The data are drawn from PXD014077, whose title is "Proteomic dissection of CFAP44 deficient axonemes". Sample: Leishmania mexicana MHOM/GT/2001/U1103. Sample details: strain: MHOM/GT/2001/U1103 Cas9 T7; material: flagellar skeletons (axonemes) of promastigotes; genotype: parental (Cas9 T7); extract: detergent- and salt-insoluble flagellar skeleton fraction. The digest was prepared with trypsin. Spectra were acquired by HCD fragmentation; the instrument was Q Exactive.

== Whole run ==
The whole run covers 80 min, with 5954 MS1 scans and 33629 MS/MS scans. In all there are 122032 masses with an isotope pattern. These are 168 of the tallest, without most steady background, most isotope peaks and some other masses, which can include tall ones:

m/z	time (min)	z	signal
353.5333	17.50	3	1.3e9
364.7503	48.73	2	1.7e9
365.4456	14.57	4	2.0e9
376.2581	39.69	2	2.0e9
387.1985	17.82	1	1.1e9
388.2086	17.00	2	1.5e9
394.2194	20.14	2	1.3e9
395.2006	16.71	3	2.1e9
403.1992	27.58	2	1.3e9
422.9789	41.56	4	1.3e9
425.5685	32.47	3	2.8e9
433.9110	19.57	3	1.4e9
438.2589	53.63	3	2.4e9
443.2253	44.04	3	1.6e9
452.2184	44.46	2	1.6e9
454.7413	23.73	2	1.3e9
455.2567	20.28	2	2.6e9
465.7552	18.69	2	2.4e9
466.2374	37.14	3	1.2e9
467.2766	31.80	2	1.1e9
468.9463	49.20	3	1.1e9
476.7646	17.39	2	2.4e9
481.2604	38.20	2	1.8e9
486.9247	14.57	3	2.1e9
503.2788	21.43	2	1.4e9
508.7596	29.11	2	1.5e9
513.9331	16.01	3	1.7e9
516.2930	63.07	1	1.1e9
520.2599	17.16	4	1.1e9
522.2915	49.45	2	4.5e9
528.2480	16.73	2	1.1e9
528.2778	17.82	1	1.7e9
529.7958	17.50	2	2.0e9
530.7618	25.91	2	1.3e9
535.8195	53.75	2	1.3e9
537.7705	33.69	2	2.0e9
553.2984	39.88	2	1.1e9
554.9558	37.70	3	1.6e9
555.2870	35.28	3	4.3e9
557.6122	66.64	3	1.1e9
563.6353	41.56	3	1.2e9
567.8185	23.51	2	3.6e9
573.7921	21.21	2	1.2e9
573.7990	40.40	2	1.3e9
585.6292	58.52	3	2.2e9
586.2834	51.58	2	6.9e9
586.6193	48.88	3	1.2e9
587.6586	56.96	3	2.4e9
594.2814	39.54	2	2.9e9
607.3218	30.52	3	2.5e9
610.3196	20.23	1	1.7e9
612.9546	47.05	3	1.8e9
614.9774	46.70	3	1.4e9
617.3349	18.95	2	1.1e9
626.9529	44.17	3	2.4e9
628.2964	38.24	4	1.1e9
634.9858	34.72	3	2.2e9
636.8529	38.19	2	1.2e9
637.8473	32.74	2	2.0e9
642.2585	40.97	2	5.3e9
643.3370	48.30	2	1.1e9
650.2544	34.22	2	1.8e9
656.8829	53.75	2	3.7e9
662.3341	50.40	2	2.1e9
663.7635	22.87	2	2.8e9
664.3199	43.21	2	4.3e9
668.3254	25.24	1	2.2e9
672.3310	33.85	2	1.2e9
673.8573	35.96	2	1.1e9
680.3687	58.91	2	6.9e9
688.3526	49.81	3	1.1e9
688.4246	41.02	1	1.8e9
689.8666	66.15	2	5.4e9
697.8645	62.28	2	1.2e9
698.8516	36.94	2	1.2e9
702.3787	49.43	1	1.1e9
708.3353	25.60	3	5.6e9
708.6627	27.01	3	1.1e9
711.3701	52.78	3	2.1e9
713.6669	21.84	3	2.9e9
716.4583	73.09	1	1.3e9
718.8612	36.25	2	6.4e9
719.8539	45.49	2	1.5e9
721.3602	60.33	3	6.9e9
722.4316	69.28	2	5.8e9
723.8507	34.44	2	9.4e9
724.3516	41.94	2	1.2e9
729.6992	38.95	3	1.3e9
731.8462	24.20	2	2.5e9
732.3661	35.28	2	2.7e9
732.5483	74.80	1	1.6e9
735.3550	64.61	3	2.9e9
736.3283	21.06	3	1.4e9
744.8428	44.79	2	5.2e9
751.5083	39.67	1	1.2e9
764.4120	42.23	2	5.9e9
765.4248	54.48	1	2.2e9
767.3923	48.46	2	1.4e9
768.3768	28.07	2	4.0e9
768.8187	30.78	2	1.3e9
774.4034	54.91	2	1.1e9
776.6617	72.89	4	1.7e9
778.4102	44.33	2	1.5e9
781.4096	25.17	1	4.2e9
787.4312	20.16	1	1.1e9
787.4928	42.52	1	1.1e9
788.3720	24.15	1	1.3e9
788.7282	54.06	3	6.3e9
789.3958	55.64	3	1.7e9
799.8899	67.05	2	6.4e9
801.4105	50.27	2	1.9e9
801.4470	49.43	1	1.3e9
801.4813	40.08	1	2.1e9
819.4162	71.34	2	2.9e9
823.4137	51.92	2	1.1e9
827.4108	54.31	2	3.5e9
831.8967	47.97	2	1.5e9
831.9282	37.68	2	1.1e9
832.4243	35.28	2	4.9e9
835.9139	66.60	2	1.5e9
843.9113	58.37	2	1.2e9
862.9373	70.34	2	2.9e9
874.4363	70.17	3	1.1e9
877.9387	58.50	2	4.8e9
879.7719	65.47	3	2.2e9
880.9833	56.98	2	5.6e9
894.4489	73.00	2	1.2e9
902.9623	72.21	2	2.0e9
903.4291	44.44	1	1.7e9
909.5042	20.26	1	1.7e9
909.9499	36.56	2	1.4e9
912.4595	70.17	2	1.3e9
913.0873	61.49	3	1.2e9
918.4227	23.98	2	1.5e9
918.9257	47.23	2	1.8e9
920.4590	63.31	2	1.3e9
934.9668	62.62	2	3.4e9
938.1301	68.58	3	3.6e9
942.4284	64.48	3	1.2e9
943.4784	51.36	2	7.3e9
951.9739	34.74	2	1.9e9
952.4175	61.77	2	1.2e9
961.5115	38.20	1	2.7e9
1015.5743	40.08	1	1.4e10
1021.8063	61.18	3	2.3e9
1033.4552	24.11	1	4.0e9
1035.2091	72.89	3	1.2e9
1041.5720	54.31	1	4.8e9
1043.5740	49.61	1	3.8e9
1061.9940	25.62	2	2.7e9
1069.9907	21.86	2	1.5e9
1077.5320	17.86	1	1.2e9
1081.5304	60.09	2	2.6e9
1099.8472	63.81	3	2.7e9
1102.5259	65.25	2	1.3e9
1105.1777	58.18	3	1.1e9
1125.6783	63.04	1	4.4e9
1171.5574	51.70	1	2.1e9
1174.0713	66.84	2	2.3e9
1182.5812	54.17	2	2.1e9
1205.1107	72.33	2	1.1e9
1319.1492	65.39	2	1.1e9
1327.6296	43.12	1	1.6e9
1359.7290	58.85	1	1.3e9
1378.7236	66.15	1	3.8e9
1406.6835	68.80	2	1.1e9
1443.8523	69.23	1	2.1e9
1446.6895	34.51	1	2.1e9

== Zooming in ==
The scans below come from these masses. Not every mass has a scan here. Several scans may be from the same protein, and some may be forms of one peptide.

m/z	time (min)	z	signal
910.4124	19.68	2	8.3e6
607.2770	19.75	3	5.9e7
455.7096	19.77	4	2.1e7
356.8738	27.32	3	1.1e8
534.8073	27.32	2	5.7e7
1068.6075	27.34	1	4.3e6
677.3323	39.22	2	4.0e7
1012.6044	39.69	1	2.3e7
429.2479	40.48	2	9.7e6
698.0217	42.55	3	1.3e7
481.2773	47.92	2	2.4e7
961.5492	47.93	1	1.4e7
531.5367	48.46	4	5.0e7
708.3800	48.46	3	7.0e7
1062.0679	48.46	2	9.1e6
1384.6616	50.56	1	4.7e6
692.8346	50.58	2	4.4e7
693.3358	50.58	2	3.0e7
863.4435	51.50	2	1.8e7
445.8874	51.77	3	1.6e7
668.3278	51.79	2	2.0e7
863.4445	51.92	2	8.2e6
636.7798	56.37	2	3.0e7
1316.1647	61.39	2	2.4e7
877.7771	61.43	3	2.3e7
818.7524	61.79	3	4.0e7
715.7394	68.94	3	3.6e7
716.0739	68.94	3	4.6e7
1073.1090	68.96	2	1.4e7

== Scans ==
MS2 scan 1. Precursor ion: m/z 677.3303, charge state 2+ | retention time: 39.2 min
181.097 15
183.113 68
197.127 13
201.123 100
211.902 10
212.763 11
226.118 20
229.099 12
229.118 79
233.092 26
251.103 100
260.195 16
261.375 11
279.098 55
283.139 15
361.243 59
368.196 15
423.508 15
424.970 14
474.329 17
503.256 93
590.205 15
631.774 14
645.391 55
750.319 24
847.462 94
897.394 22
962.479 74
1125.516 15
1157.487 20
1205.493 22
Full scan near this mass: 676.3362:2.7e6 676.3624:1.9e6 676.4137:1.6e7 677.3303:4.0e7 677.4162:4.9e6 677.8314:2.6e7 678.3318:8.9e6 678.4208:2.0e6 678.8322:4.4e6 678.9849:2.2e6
Top hit: LDYDSDGNITIK (prob. 0.99)
Peaks accounted for:
ion	m/z
a2+	201.123
b2+	229.118
DY-CO internal	251.103
y2+	260.195
DY internal	279.098
y3+	361.243
y4+	474.329
y6+	645.391
y8+	847.462
y9+	962.479

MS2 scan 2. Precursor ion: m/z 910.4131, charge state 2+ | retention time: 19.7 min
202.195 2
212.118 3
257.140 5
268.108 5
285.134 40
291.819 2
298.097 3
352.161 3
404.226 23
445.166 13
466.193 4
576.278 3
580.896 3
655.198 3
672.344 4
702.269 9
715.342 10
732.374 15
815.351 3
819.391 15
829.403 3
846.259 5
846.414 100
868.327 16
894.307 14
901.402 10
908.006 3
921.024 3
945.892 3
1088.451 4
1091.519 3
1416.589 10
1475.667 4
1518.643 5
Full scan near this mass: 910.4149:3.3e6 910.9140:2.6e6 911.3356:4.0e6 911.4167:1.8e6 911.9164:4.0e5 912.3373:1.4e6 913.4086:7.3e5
Top hit: FHC[Carbamidomethyl]EQLSADGRDTQR (prob. 0.90)
Peaks accounted for:
ion	m/z
a2+	257.140
b2+	285.134
HC[Carbamidomethyl] internal	298.097
y3+	404.226
b3+	445.166
b5+	702.269
y6-NH3+	715.342
y6+	732.374
b6+	815.351
y7-H2O+	829.403
p-H2O++	901.402
b9+	1088.451
b12+	1416.589
y13-NH3+	1518.643

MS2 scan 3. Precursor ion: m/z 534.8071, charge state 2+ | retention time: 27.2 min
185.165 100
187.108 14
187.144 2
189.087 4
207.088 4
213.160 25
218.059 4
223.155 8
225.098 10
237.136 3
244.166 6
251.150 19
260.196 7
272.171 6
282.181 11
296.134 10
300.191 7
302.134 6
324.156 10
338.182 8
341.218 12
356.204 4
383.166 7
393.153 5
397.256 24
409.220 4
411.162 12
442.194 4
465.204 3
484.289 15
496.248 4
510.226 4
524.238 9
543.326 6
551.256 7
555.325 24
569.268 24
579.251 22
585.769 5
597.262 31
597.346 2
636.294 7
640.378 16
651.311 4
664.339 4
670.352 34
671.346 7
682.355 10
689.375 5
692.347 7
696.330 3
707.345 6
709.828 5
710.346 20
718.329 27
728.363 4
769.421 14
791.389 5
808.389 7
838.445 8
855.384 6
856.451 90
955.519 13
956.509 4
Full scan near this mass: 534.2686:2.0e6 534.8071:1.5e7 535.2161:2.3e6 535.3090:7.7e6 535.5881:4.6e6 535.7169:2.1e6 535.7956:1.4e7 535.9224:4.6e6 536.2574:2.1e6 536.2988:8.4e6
Top hit: IVSVDASHLK (prob. 0.99)
Peaks accounted for:
ion	m/z
a2+	185.165
VS internal	187.108
SH-H2O internal	207.088
b2+	213.160
HL-CO internal	223.155
SH internal	225.098
HL internal	251.150
y2+	260.196
b3-H2O+	282.181
ASH internal	296.134
b3+	300.191
SVD internal	302.134
SHL internal	338.182
y3+	397.256
ASHL internal	409.220
DASH internal	411.162
y4+	484.289
y5+	555.325
y6+	670.352
y7+	769.421
y8-H2O+	838.445
y8+	856.451
y9+	955.519

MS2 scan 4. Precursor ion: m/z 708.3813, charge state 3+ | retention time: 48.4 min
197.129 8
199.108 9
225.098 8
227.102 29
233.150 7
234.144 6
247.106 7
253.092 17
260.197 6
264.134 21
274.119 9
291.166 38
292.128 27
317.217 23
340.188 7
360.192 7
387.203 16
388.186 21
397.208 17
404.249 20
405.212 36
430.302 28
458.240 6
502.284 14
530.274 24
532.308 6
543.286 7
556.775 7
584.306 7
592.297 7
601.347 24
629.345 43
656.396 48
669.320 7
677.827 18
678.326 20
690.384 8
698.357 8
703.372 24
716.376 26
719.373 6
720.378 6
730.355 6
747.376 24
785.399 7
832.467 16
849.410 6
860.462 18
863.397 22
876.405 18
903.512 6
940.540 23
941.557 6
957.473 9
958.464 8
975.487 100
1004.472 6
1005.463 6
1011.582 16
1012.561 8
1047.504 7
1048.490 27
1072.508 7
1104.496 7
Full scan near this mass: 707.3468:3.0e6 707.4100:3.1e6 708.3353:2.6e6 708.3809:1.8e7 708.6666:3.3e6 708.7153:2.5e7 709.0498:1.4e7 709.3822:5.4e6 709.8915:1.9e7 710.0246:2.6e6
Top hit: QLRDAYIDHAGGGIPEIGIK (prob. 0.99)
Peaks accounted for:
ion	m/z
y2+	260.197
y3+	317.217
IPE internal	340.188
GIPE internal	397.208
y4+	430.302
b9++	556.775
b10++	592.297
y6+	656.396
b13-NH3++	669.320
b13++	677.827
b13++ isotope	678.326
b6-NH3+	730.355
b6+	747.376
a7+	832.467
b7+	860.462
y10+	940.540
b8-H2O+	957.473
b8-NH3+	958.464
b8+	975.487
y11+	1011.582

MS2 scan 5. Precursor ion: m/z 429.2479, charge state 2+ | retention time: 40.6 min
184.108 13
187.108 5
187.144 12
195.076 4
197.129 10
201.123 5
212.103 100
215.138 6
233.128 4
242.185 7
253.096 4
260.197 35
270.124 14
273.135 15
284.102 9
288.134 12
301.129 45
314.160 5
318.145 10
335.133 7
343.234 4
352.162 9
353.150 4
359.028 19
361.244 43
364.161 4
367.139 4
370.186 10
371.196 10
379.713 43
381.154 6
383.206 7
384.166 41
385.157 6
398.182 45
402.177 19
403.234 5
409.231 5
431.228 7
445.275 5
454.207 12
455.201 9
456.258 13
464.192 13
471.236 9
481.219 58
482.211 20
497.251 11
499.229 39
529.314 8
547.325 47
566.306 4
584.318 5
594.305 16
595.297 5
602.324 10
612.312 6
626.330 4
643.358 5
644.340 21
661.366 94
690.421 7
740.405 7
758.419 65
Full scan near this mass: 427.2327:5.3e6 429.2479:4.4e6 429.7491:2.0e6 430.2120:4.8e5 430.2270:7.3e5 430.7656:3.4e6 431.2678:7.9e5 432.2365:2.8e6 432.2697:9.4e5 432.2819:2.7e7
Top hit: VPNWTIK (prob. 0.99)
Peaks accounted for:
ion	m/z
b2+	197.129
y2-H2O+	242.185
y2+	260.197
y3-H2O+	343.234
y3+	361.244
y6-NH3++	371.196
y6++	379.713
NWT-H2O internal	384.166
PNW internal	398.182
NWT internal	402.177
b4+	497.251
PNWT internal	499.229
y4-H2O+	529.314
y4+	547.325
PNWTI internal	612.312
y5-H2O+	643.358
y5-NH3+	644.340
y5+	661.366
y6-H2O+	740.405
y6+	758.419

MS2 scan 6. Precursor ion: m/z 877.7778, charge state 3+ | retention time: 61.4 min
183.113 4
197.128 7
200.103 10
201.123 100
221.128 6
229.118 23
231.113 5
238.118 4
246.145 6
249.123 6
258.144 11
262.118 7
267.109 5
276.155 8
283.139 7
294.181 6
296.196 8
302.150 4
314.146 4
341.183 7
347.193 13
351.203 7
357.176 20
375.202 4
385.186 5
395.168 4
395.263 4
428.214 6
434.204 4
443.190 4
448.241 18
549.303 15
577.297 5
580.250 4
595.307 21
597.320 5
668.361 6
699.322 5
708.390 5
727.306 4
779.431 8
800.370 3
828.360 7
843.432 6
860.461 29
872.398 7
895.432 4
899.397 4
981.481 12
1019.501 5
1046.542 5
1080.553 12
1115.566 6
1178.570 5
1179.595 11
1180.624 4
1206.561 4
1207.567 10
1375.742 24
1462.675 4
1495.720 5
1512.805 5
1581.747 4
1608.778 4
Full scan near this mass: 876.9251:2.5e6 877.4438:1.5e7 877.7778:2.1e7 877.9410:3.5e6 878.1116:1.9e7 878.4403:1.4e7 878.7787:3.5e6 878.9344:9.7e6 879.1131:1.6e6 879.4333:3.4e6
Top hit: DIQATFNAQEHPVVVSDAIFTAEK with an M+1 precursor (prob. 0.95)
Peaks accounted for:
ion	m/z
PV internal	197.128
QA internal	200.103
a2+	201.123
TF-CO internal	221.128
b2+	229.118
TF-H2O internal	231.113
TF internal	249.123
y2-H2O+	258.144
FN internal	262.118
EH internal	267.109
y2+	276.155
PVV internal	296.196
NAQ internal	314.146
y3+	347.193
b3+	357.176
QEH internal	395.168
PVVV internal	395.263
b4+	428.214
ATFN internal	434.204
NAQE internal	443.190
y4+	448.241
y5-H2O+	577.297
y5+	595.307
PVVVSD internal	597.320
y6+	708.390
y7+	779.431
y9+	981.481
y10+	1080.553
y13+	1375.742
y14+	1512.805

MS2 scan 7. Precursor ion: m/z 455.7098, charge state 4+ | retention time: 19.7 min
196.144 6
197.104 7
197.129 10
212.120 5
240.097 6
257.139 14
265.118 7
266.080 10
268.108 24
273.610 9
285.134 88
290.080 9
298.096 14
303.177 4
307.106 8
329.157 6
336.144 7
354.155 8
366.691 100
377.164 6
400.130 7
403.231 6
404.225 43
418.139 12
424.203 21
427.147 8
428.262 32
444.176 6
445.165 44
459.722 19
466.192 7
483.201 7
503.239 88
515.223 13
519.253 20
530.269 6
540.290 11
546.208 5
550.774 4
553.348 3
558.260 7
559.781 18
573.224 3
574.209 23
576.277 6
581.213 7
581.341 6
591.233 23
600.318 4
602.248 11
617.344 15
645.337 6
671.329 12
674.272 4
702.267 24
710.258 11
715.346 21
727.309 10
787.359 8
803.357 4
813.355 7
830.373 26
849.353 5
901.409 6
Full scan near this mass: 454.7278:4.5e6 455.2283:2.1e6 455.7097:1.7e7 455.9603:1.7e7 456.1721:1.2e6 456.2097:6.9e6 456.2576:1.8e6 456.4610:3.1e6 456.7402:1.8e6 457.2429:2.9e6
The same neutral mass as scan 2, at another charge and at about the same time. Shared peaks include scan 2's b2+, b3+, b5+ and y3+.
Top hit: FHC[Carbamidomethyl]EQLSADGRDTQR (prob. 0.99)
Peaks accounted for:
ion	m/z
a2+	257.139
b2+	285.134
C[Carbamidomethyl]E internal	290.080
HC[Carbamidomethyl] internal	298.096
y2+	303.177
DGR internal	329.157
y6++	366.691
C[Carbamidomethyl]EQ-H2O internal	400.130
y3+	404.225
C[Carbamidomethyl]EQ internal	418.139
y7++	424.203
b3+	445.165
y8++	459.722
y9++	503.239
y4+	519.253
y10-H2O++	550.774
y10++	559.781
b4+	574.209
a5+	674.272
b5+	702.267
y6-NH3+	715.346
y7-NH3+	830.373
y8-NH3+	901.409

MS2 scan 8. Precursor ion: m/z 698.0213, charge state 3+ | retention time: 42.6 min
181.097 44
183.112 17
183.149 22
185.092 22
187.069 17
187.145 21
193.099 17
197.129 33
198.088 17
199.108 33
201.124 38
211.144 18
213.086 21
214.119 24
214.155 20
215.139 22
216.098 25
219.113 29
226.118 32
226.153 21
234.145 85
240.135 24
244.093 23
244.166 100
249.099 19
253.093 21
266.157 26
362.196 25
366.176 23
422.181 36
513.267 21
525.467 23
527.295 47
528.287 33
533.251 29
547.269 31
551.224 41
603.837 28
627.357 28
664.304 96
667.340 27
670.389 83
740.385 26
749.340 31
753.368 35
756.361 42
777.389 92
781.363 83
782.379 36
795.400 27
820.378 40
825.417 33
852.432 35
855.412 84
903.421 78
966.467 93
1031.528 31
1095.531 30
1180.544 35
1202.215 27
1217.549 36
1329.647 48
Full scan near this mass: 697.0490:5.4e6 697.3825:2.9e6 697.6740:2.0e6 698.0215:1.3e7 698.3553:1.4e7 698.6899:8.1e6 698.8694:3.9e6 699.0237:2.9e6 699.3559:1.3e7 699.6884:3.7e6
Top hit: ISPTVQHIC[Carbamidomethyl]AAHLLEC[Carbamidomethyl]SR (prob. 0.90)
Peaks accounted for:
ion	m/z
b2-H2O+	183.112
b2+	201.124
y3+	422.181
y4+	551.224
y5+	664.304
y6+	777.389
y11+	1329.647

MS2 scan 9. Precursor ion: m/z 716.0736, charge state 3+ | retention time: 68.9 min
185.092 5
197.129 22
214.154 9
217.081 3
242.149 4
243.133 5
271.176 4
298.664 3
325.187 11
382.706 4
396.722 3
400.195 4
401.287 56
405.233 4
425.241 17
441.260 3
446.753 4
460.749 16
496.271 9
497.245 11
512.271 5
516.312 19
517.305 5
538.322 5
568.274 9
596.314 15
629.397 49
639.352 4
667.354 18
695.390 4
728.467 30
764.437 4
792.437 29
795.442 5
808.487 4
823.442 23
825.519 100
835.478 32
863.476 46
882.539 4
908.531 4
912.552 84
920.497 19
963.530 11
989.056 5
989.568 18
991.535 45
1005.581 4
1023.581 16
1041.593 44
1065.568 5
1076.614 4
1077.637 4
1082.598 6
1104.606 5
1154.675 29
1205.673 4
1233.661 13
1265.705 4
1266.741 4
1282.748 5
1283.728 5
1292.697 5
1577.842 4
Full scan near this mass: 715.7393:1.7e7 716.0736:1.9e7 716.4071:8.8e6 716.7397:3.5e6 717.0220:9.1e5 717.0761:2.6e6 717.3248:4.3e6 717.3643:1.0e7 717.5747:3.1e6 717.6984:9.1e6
Top hit: APGGERVPVQLESPVLDILR with an M+1 precursor (prob. 0.99)
Peaks accounted for:
ion	m/z
SP internal	185.092
VP internal	197.129
QL-CO internal	214.154
ES internal	217.081
QL internal	242.149
LE internal	243.133
y2-NH3+	271.176
PVQ internal	325.187
b8++	382.706
GGER internal	400.195
y3+	401.287
PVLD internal	425.241
b10++	496.271
PGGER internal	497.245
y4+	516.312
PVLDI internal	538.322
b6+	568.274
PGGERV internal	596.314
y5+	629.397
b7+	667.354
y6+	728.467
y7-NH3+	808.487
y7+	825.519
a9+	835.478
b9+	863.476
y8+	912.552
b18-H2O++	920.497
y18++	989.056
b10+	991.535
y9-H2O+	1023.581
y9+	1041.593
a11+	1076.614
b11+	1104.606
y10+	1154.675
b12+	1233.661
y11-NH3+	1265.705
y11+	1282.748

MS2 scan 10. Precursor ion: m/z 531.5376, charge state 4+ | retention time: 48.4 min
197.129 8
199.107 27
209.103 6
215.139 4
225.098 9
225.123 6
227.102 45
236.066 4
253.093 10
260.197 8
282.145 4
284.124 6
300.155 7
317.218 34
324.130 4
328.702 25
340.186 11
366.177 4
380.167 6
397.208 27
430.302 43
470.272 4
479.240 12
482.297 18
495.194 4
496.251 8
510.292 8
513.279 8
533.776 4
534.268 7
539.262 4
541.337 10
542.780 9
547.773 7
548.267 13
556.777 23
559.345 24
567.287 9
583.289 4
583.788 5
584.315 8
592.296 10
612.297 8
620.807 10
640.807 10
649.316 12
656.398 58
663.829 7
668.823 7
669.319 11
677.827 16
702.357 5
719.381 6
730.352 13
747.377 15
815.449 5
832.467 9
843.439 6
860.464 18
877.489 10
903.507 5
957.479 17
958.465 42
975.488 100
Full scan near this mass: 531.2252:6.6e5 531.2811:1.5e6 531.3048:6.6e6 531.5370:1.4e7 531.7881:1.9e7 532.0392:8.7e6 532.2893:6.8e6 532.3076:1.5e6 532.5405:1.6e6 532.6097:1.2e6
Same neutral mass as scan 4, at another charge and at about the same time. Shared peaks include scan 4's b8+, b9++, b10++, b13++, y2+, y3+, y4+ and y6+.
Top hit: QLRDAYIDHAGGGIPEIGIK (prob. 0.99)
Peaks accounted for:
ion	m/z
PE-CO internal	199.107
HA internal	209.103
DH-CO internal	225.098
b2-NH3+	225.123
PE internal	227.102
DH internal	253.093
y2+	260.197
EIG-H2O internal	282.145
EIG internal	300.155
y3+	317.218
DHA internal	324.130
y6++	328.702
IPE internal	340.186
IDH internal	366.177
GIPE internal	397.208
y4+	430.302
b8-H2O++	479.240
b4-NH3+	496.251
PEIGI internal	510.292
b4+	513.279
y5-H2O+	541.337
b9-H2O++	547.773
b9-NH3++	548.267
b9++	556.777
y5+	559.345
b5-NH3+	567.287
b10-H2O++	583.289
b10-NH3++	583.788
b5+	584.315
b10++	592.296
b11-NH3++	612.297
b11++	620.807
b12-NH3++	640.807
b12++	649.316
y6+	656.398
b13-H2O++	668.823
b13-NH3++	669.319
b13++	677.827
a6+	719.381
b6-NH3+	730.352
b6+	747.377
a7+	832.467
b7-NH3+	843.439
b7+	860.464
b8-H2O+	957.479
b8-NH3+	958.465
b8+	975.488

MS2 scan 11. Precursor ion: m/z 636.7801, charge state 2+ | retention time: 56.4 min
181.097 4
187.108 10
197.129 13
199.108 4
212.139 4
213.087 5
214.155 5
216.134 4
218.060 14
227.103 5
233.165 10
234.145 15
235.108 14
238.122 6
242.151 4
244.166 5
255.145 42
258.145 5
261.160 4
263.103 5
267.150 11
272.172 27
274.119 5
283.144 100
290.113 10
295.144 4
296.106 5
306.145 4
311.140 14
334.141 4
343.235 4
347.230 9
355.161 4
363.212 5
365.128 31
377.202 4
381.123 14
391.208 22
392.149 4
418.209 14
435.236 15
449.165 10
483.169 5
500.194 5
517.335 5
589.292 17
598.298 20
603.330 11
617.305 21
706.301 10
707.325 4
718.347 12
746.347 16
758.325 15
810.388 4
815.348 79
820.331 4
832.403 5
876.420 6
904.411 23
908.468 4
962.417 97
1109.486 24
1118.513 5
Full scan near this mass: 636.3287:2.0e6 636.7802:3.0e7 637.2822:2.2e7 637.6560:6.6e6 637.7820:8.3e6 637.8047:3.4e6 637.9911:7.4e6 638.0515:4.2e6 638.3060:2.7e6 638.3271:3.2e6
Top hit: YFFGC[Carbamidomethyl]YYPR (prob. 0.99)
Peaks accounted for:
ion	m/z
GC[Carbamidomethyl] internal	218.060
y2-NH3+	255.145
FF-CO internal	267.150
y2+	272.172
a2+	283.144
FF internal	295.144
b2+	311.140
FGC[Carbamidomethyl] internal	365.128
GC[Carbamidomethyl]Y internal	381.123
y3-NH3+	418.209
y3+	435.236
y4+	598.298
y5+	758.325
y6+	815.348
y7+	962.417
y8+	1109.486
Probable second peptide in the scan: RFSPEETGVDFEGIISK (3+, m/z 637.66): y2+ 234.145, y3+ 347.230, b3+ 391.208, y5+ 517.335, b5+ 617.305, b6+ 746.347, b8+ 904.411, y8+ 908.468, b10+ 1118.513

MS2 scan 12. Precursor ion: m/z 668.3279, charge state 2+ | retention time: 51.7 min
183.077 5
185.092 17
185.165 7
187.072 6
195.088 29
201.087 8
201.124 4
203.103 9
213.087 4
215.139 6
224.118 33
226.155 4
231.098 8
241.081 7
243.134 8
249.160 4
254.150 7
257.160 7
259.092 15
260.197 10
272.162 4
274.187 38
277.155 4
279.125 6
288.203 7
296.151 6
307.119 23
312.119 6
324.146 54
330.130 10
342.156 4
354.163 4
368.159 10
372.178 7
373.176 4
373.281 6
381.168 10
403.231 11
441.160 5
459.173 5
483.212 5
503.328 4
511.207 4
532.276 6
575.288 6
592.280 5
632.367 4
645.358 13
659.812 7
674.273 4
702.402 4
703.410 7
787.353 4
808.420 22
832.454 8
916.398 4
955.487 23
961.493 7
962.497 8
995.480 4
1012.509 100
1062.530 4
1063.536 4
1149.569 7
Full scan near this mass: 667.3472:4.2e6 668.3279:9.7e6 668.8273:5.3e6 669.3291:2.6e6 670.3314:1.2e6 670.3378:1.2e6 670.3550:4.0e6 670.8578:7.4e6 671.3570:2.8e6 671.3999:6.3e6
Top hit: WHGFYLEEVR (prob. 0.99)
Peaks accounted for:
ion	m/z
HG internal	195.088
LE-CO internal	215.139
EE-CO internal	231.098
EE-H2O internal	241.081
LE internal	243.134
YL-CO internal	249.160
y2-NH3+	257.160
EE internal	259.092
y2+	274.187
YL internal	277.155
a2+	296.151
b2+	324.146
HGF internal	342.156
LEE-H2O internal	354.163
GFY internal	368.159
LEE internal	372.178
b3+	381.168
y3+	403.231
y4+	532.276
y9++	575.288
y5+	645.358
p-NH3++	659.812
y6+	808.420
y7+	955.487
y8-NH3+	995.480
y8+	1012.509
y9+	1149.569

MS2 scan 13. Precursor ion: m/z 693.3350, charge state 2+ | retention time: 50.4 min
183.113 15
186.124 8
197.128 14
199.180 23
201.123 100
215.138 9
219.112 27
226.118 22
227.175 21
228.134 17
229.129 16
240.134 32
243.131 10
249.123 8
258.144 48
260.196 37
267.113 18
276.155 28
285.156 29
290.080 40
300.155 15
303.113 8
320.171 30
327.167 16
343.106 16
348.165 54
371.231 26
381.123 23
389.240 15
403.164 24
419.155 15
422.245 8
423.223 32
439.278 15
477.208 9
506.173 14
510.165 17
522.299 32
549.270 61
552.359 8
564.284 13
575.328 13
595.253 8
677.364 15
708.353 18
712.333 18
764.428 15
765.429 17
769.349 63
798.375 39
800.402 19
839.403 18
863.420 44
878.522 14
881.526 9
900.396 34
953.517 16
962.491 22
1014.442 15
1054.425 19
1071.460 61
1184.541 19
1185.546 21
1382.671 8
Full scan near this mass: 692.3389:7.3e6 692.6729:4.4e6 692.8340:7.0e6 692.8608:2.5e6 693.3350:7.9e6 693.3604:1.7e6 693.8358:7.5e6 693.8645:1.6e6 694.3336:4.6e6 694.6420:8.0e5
Top hit: SIIGNMGYC[Carbamidomethyl]ELK with an M+1 precursor (prob. 0.99)
Peaks accounted for:
ion	m/z
b2-H2O+	183.113
b2+	201.123
y2+	260.196
IGN internal	285.156
GNM internal	303.113
b4+	371.231
GYC[Carbamidomethyl] internal	381.123
y3+	389.240
C[Carbamidomethyl]EL internal	403.164
GYC[Carbamidomethyl]E internal	510.165
y4+	549.270
y5+	712.333
y6+	769.349
y7+	900.396
y8+	1014.442
y9-NH3+	1054.425
y9+	1071.460
y10+	1184.541
y10+ isotope	1185.546

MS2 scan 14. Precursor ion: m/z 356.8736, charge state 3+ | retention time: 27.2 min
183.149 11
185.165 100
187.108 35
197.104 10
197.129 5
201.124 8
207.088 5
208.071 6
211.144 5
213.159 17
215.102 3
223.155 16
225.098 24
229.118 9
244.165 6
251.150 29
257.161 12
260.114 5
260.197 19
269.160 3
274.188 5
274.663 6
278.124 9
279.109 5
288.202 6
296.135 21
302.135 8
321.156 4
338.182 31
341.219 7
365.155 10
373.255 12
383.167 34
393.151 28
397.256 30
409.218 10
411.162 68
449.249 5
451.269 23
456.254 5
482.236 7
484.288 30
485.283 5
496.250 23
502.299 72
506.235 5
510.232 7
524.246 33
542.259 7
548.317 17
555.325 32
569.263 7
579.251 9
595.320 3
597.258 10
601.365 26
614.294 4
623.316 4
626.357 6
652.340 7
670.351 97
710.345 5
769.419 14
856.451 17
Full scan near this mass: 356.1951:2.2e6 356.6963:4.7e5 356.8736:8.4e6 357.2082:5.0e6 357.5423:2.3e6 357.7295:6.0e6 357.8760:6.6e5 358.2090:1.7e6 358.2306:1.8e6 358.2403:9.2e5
The same neutral mass as scan 3, at another charge and at about the same time. Shared peaks include that scan's b2+, y2+, y3+, y4+, y5+, y6+, y7+ and y8+.
Top hit: IVSVDASHLK (prob. 0.99)
Peaks accounted for:
ion	m/z
a2+	185.165
b2+	213.159
y2+	260.197
y5-H2O++	269.160
ASH-H2O internal	278.124
ASH internal	296.135
SVD internal	302.135
SHL internal	338.182
y3+	397.256
ASHL internal	409.218
DASH internal	411.162
y4+	484.288
y5+	555.325
y6-H2O+	652.340
y6+	670.351
y7+	769.419
y8+	856.451

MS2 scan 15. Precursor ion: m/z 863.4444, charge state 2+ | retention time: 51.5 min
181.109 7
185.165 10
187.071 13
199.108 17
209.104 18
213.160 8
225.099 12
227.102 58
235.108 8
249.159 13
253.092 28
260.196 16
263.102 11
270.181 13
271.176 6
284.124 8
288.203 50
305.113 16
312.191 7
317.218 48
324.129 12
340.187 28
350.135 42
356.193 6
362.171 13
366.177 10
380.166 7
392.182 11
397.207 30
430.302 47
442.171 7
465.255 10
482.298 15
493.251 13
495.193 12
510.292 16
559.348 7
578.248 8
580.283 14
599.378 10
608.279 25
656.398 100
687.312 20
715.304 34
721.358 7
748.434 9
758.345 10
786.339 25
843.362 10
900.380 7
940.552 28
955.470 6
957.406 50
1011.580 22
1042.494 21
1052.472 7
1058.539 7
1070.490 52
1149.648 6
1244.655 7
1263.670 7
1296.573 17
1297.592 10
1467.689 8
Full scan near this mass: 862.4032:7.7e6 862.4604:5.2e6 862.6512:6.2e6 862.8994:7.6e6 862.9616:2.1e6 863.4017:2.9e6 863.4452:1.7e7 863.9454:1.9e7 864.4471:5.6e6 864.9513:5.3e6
Relative to scan 10, the neutral mass is about 397.25 Da lighter. Shared peaks include that scan's y2+, y3+, y4+, y5+ and y6+. Moved by the same mass: that scan's b5+ to 187.071 (b2+ here), b6+ to 350.135 (b3+ here), b8+ to 578.248 (b5+ here).
Top hit: DAYIDHAGGGIPEIGIK (prob. 0.99)
Peaks accounted for:
ion	m/z
HA-CO internal	181.109
b2+	187.071
PE-CO internal	199.108
HA internal	209.104
DH-CO internal	225.099
PE internal	227.102
AY internal	235.108
DH internal	253.092
y2+	260.196
y3+	317.218
DHA internal	324.129
IPE internal	340.187
b3+	350.135
IDH internal	366.177
YID internal	392.182
GIPE internal	397.207
y4+	430.302
PEIGI internal	510.292
y5+	559.348
b5+	578.248
y6+	656.398
a6+	687.312
b6+	715.304
a7+	758.345
b7+	786.339
b8+	843.362
b9+	900.380
y10+	940.552
b10+	957.406
y11+	1011.580
a11+	1042.494
b11-H2O+	1052.472
b11+	1070.490
y13+	1263.670

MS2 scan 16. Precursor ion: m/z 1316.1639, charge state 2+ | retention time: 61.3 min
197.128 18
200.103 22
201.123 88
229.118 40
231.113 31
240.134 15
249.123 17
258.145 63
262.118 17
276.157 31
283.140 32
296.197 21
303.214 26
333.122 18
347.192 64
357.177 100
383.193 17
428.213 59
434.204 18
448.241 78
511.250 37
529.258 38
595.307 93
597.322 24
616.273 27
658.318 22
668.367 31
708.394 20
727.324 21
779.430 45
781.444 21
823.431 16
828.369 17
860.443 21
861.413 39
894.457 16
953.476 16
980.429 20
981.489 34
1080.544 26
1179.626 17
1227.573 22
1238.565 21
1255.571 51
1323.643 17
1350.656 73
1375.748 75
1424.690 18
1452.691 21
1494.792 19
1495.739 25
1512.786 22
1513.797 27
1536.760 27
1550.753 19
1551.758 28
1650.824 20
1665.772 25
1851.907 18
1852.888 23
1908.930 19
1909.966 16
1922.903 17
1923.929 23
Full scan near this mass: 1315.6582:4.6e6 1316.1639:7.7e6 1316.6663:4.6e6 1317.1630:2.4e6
Top hit: DIQATFNAQEHPVVVSDAIFTAEK with an M+1 precursor (prob. 0.99)
Peaks accounted for:
ion	m/z
PV internal	197.128
QA internal	200.103
a2+	201.123
b2+	229.118
TF-H2O internal	231.113
TF internal	249.123
y2-H2O+	258.145
FN internal	262.118
y2+	276.157
PVV internal	296.197
y3+	347.192
b3+	357.177
b4+	428.213
ATFN internal	434.204
y4+	448.241
b5-H2O+	511.250
b5+	529.258
y5+	595.307
PVVVSD internal	597.322
b6-H2O+	658.318
y6+	708.394
y7+	779.430
b8+	861.413
y8+	894.457
y9+	981.489
y10+	1080.544
y11+	1179.626
a11+	1227.573
b11+	1255.571
y13+	1375.748
y14-H2O+	1494.792
b14+	1550.753
b14+ isotope	1551.758
b17+	1851.907
b18+	1922.903

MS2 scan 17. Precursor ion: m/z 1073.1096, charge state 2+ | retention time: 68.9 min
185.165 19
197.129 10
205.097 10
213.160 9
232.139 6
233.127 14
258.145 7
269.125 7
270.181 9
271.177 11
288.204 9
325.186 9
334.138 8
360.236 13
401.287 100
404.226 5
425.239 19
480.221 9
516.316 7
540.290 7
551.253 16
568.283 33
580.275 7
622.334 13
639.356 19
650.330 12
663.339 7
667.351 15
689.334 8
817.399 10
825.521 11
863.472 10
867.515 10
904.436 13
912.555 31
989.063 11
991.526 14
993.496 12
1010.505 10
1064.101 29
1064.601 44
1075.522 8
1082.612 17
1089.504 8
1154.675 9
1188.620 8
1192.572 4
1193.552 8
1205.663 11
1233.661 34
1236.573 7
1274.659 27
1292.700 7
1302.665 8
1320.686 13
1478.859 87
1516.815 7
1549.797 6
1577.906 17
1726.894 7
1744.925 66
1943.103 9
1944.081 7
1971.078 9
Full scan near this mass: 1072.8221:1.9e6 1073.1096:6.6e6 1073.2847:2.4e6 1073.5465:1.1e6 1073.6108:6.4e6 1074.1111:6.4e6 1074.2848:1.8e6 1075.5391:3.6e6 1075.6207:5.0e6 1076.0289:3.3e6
Top hit: APGGERVPVQLESPVLDILR (prob. 0.99)
Peaks accounted for:
ion	m/z
VL-CO internal	185.165
VP internal	197.129
VL internal	213.160
y2-NH3+	271.177
y2+	288.204
PVQ internal	325.186
y3+	401.287
PVLD internal	425.239
y4+	516.316
a6+	540.290
b6-NH3+	551.253
b6+	568.283
a7+	639.356
b7-NH3+	650.330
b7+	667.351
y7+	825.521
b9+	863.472
y15++	867.515
y8+	912.555
y18++	989.063
b10+	991.526
p-H2O++	1064.101
p-NH3++	1064.601
y10+	1154.675
a12+	1205.663
b12+	1233.661
a13+	1292.700
b13-H2O+	1302.665
b13+	1320.686
y13+	1478.859
b15+	1516.815
y14+	1577.906
b17-H2O+	1726.894
b17+	1744.925
a19+	1943.103
b19+	1971.078

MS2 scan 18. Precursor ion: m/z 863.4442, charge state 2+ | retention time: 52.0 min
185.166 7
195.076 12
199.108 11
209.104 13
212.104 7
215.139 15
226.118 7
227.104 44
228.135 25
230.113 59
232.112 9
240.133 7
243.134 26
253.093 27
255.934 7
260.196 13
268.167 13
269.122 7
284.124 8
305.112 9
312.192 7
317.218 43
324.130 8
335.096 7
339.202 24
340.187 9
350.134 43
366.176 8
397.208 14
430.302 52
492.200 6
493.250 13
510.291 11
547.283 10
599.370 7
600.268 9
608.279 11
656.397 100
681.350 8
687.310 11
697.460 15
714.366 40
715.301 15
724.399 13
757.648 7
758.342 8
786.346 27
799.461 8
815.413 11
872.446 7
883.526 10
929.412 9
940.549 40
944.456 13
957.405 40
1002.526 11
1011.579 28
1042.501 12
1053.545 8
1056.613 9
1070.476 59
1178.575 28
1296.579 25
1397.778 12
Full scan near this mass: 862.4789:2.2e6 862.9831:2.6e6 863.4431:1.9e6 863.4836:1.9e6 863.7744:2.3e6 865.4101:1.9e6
Same precursor as scan 15 and at about the same time. Shared peaks include scan 15's b10+, b11+, y2+, y3+, y4+, y6+, y10+ and y11+.
Top hit: DAYIDHAGGGIPEIGIK (prob. 0.99)
Peaks accounted for:
ion	m/z
PE-CO internal	199.108
HA internal	209.104
EI-CO internal	215.139
PE internal	227.104
GGI internal	228.135
EI internal	243.134
DH internal	253.093
y2+	260.196
GIP internal	268.167
y3+	317.218
DHA internal	324.130
IPE internal	340.187
b3+	350.134
IDH internal	366.176
GIPE internal	397.208
y4+	430.302
PEIGI internal	510.291
y6+	656.397
a6+	687.310
b6+	715.301
a7+	758.342
b7+	786.346
y9+	883.526
a10+	929.412
y10+	940.549
b10+	957.405
y11+	1011.579
b11+	1070.476
b13+	1296.579

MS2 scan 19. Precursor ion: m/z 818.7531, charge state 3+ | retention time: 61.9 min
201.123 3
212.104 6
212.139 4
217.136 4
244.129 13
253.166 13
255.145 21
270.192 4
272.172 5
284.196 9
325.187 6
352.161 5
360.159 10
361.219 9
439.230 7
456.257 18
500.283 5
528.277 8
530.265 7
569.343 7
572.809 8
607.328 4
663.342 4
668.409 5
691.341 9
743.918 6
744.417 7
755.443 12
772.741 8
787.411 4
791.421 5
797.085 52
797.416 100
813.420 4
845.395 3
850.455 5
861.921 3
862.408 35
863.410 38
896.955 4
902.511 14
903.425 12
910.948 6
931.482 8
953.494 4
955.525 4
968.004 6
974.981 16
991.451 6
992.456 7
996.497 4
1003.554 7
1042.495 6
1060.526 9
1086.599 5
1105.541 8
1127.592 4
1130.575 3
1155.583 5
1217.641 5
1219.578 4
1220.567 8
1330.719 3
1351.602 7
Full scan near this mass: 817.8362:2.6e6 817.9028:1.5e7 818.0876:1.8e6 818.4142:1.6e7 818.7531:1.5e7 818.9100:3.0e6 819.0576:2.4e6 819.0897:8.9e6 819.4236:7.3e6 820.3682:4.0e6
Top hit: unassigned

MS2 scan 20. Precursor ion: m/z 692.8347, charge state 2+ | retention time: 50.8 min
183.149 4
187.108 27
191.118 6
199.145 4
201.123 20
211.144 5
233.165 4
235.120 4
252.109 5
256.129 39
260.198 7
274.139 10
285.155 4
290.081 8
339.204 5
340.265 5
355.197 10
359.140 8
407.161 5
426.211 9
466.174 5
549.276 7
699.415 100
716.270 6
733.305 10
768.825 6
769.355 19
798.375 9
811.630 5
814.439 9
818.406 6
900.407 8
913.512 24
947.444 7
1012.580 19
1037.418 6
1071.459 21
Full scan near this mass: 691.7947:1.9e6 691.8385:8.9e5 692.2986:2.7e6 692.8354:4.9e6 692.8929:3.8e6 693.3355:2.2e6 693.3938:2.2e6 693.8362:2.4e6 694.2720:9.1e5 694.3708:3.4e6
Top hit: SIIGNMGYC[Carbamidomethyl]ELK (prob. 0.99)
Peaks accounted for:
ion	m/z
b2+	201.123
y2+	260.198
y4+	549.276
y6+	769.355
y7+	900.407
y9+	1071.459
Probable second peptide in the scan: SVSVVVDPIQSVR (2+, m/z 692.89): b2+ 187.108, b3+ 274.139, y6+ 699.415, y7+ 814.439, y8+ 913.512, y9+ 1012.580

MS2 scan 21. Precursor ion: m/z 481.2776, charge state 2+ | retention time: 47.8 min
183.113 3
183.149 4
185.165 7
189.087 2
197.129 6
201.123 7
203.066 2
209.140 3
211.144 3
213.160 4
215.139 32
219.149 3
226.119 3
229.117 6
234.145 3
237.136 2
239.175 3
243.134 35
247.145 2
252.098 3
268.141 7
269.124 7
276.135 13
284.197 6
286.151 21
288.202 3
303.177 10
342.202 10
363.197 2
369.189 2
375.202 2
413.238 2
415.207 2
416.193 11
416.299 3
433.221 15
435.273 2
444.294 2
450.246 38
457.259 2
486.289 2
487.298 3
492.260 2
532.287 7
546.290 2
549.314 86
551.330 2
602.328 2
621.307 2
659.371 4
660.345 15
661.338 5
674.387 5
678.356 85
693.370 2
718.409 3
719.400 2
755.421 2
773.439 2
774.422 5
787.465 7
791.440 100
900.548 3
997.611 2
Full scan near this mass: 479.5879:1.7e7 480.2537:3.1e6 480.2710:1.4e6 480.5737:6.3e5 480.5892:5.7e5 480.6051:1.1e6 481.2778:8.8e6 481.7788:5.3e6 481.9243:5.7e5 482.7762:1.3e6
Top hit: AVLEVFQR (prob. 0.99)
Peaks accounted for:
ion	m/z
VL-CO internal	185.165
EV-CO internal	201.123
VL internal	213.160
LE-CO internal	215.139
VF-CO internal	219.149
EV internal	229.117
LE internal	243.134
VF internal	247.145
FQ internal	276.135
b3+	284.197
y2-NH3+	286.151
y2+	303.177
VLE internal	342.202
VFQ internal	375.202
b4+	413.238
y3-NH3+	433.221
y3+	450.246
y4-NH3+	532.287
y4+	549.314
b6+	659.371
y5-H2O+	660.345
y5+	678.356
y6+	791.440

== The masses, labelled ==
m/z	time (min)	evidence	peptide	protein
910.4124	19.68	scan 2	FHC[Carbamidomethyl]EQLSADGRDTQR	Calcium-binding protein (E9B0Q3)
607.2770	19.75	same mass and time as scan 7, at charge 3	FHC[Carbamidomethyl]EQLSADGRDTQR	Calcium-binding protein (E9B0Q3)
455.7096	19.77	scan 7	FHC[Carbamidomethyl]EQLSADGRDTQR	Calcium-binding protein (E9B0Q3)
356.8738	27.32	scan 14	IVSVDASHLK	Calcium-binding protein (E9B0Q3)
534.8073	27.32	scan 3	IVSVDASHLK	Calcium-binding protein (E9B0Q3)
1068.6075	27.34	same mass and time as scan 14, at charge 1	IVSVDASHLK	Calcium-binding protein (E9B0Q3)
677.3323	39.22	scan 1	LDYDSDGNITIK	Calcium-binding protein (E9B0Q3)
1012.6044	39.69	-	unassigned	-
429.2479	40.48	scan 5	VPNWTIK	Calcium-binding protein (E9B0Q3)
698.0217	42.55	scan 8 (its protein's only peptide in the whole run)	ISPTVQHIC[Carbamidomethyl]AAHLLEC[Carbamidomethyl]SR	Uncharacterized protein (E9ATF1) (rests on one peptide)
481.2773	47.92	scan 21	AVLEVFQR	Calcium-binding protein (E9B0Q3)
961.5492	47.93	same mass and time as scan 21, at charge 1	AVLEVFQR	Calcium-binding protein (E9B0Q3)
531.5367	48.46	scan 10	QLRDAYIDHAGGGIPEIGIK	Calcium-binding protein (E9B0Q3)
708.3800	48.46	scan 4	QLRDAYIDHAGGGIPEIGIK	Calcium-binding protein (E9B0Q3)
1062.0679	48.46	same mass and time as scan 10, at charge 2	QLRDAYIDHAGGGIPEIGIK	Calcium-binding protein (E9B0Q3)
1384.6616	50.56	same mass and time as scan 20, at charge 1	SIIGNMGYC[Carbamidomethyl]ELK	Calcium-binding protein (E9B0Q3)
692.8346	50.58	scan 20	SIIGNMGYC[Carbamidomethyl]ELK	Calcium-binding protein (E9B0Q3)
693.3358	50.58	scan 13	SIIGNMGYC[Carbamidomethyl]ELK with an M+1 precursor	Calcium-binding protein (E9B0Q3)
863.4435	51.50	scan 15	DAYIDHAGGGIPEIGIK	Calcium-binding protein (E9B0Q3)
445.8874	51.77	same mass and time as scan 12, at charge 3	WHGFYLEEVR	Calcium-binding protein (E9B0Q3)
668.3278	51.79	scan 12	WHGFYLEEVR	Calcium-binding protein (E9B0Q3)
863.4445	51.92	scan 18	DAYIDHAGGGIPEIGIK	Calcium-binding protein (E9B0Q3)
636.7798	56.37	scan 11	YFFGC[Carbamidomethyl]YYPR	Calcium-binding protein (E9B0Q3)
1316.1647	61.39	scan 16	DIQATFNAQEHPVVVSDAIFTAEK with an M+1 precursor	Calcium-binding protein (E9B0Q3)
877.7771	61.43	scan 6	DIQATFNAQEHPVVVSDAIFTAEK with an M+1 precursor	Calcium-binding protein (E9B0Q3)
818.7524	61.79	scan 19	unassigned	-
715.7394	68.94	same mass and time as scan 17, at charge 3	APGGERVPVQLESPVLDILR	Calcium-binding protein (E9B0Q3)
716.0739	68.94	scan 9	APGGERVPVQLESPVLDILR with an M+1 precursor	Calcium-binding protein (E9B0Q3)
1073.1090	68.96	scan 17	APGGERVPVQLESPVLDILR	Calcium-binding protein (E9B0Q3)

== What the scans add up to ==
- Scans 1, 2, 3, 4, 5, 6, 7, 9, 10, 11, 12, 13, 14, 15, 16, 17, 18, 20 and 21: 12 peptides of Calcium-binding protein (LMXM_29_1240, E9B0Q3). These scans cover residues 159-204, 269-278, 307-346, 446-489 and 540-546 of its 548 residues.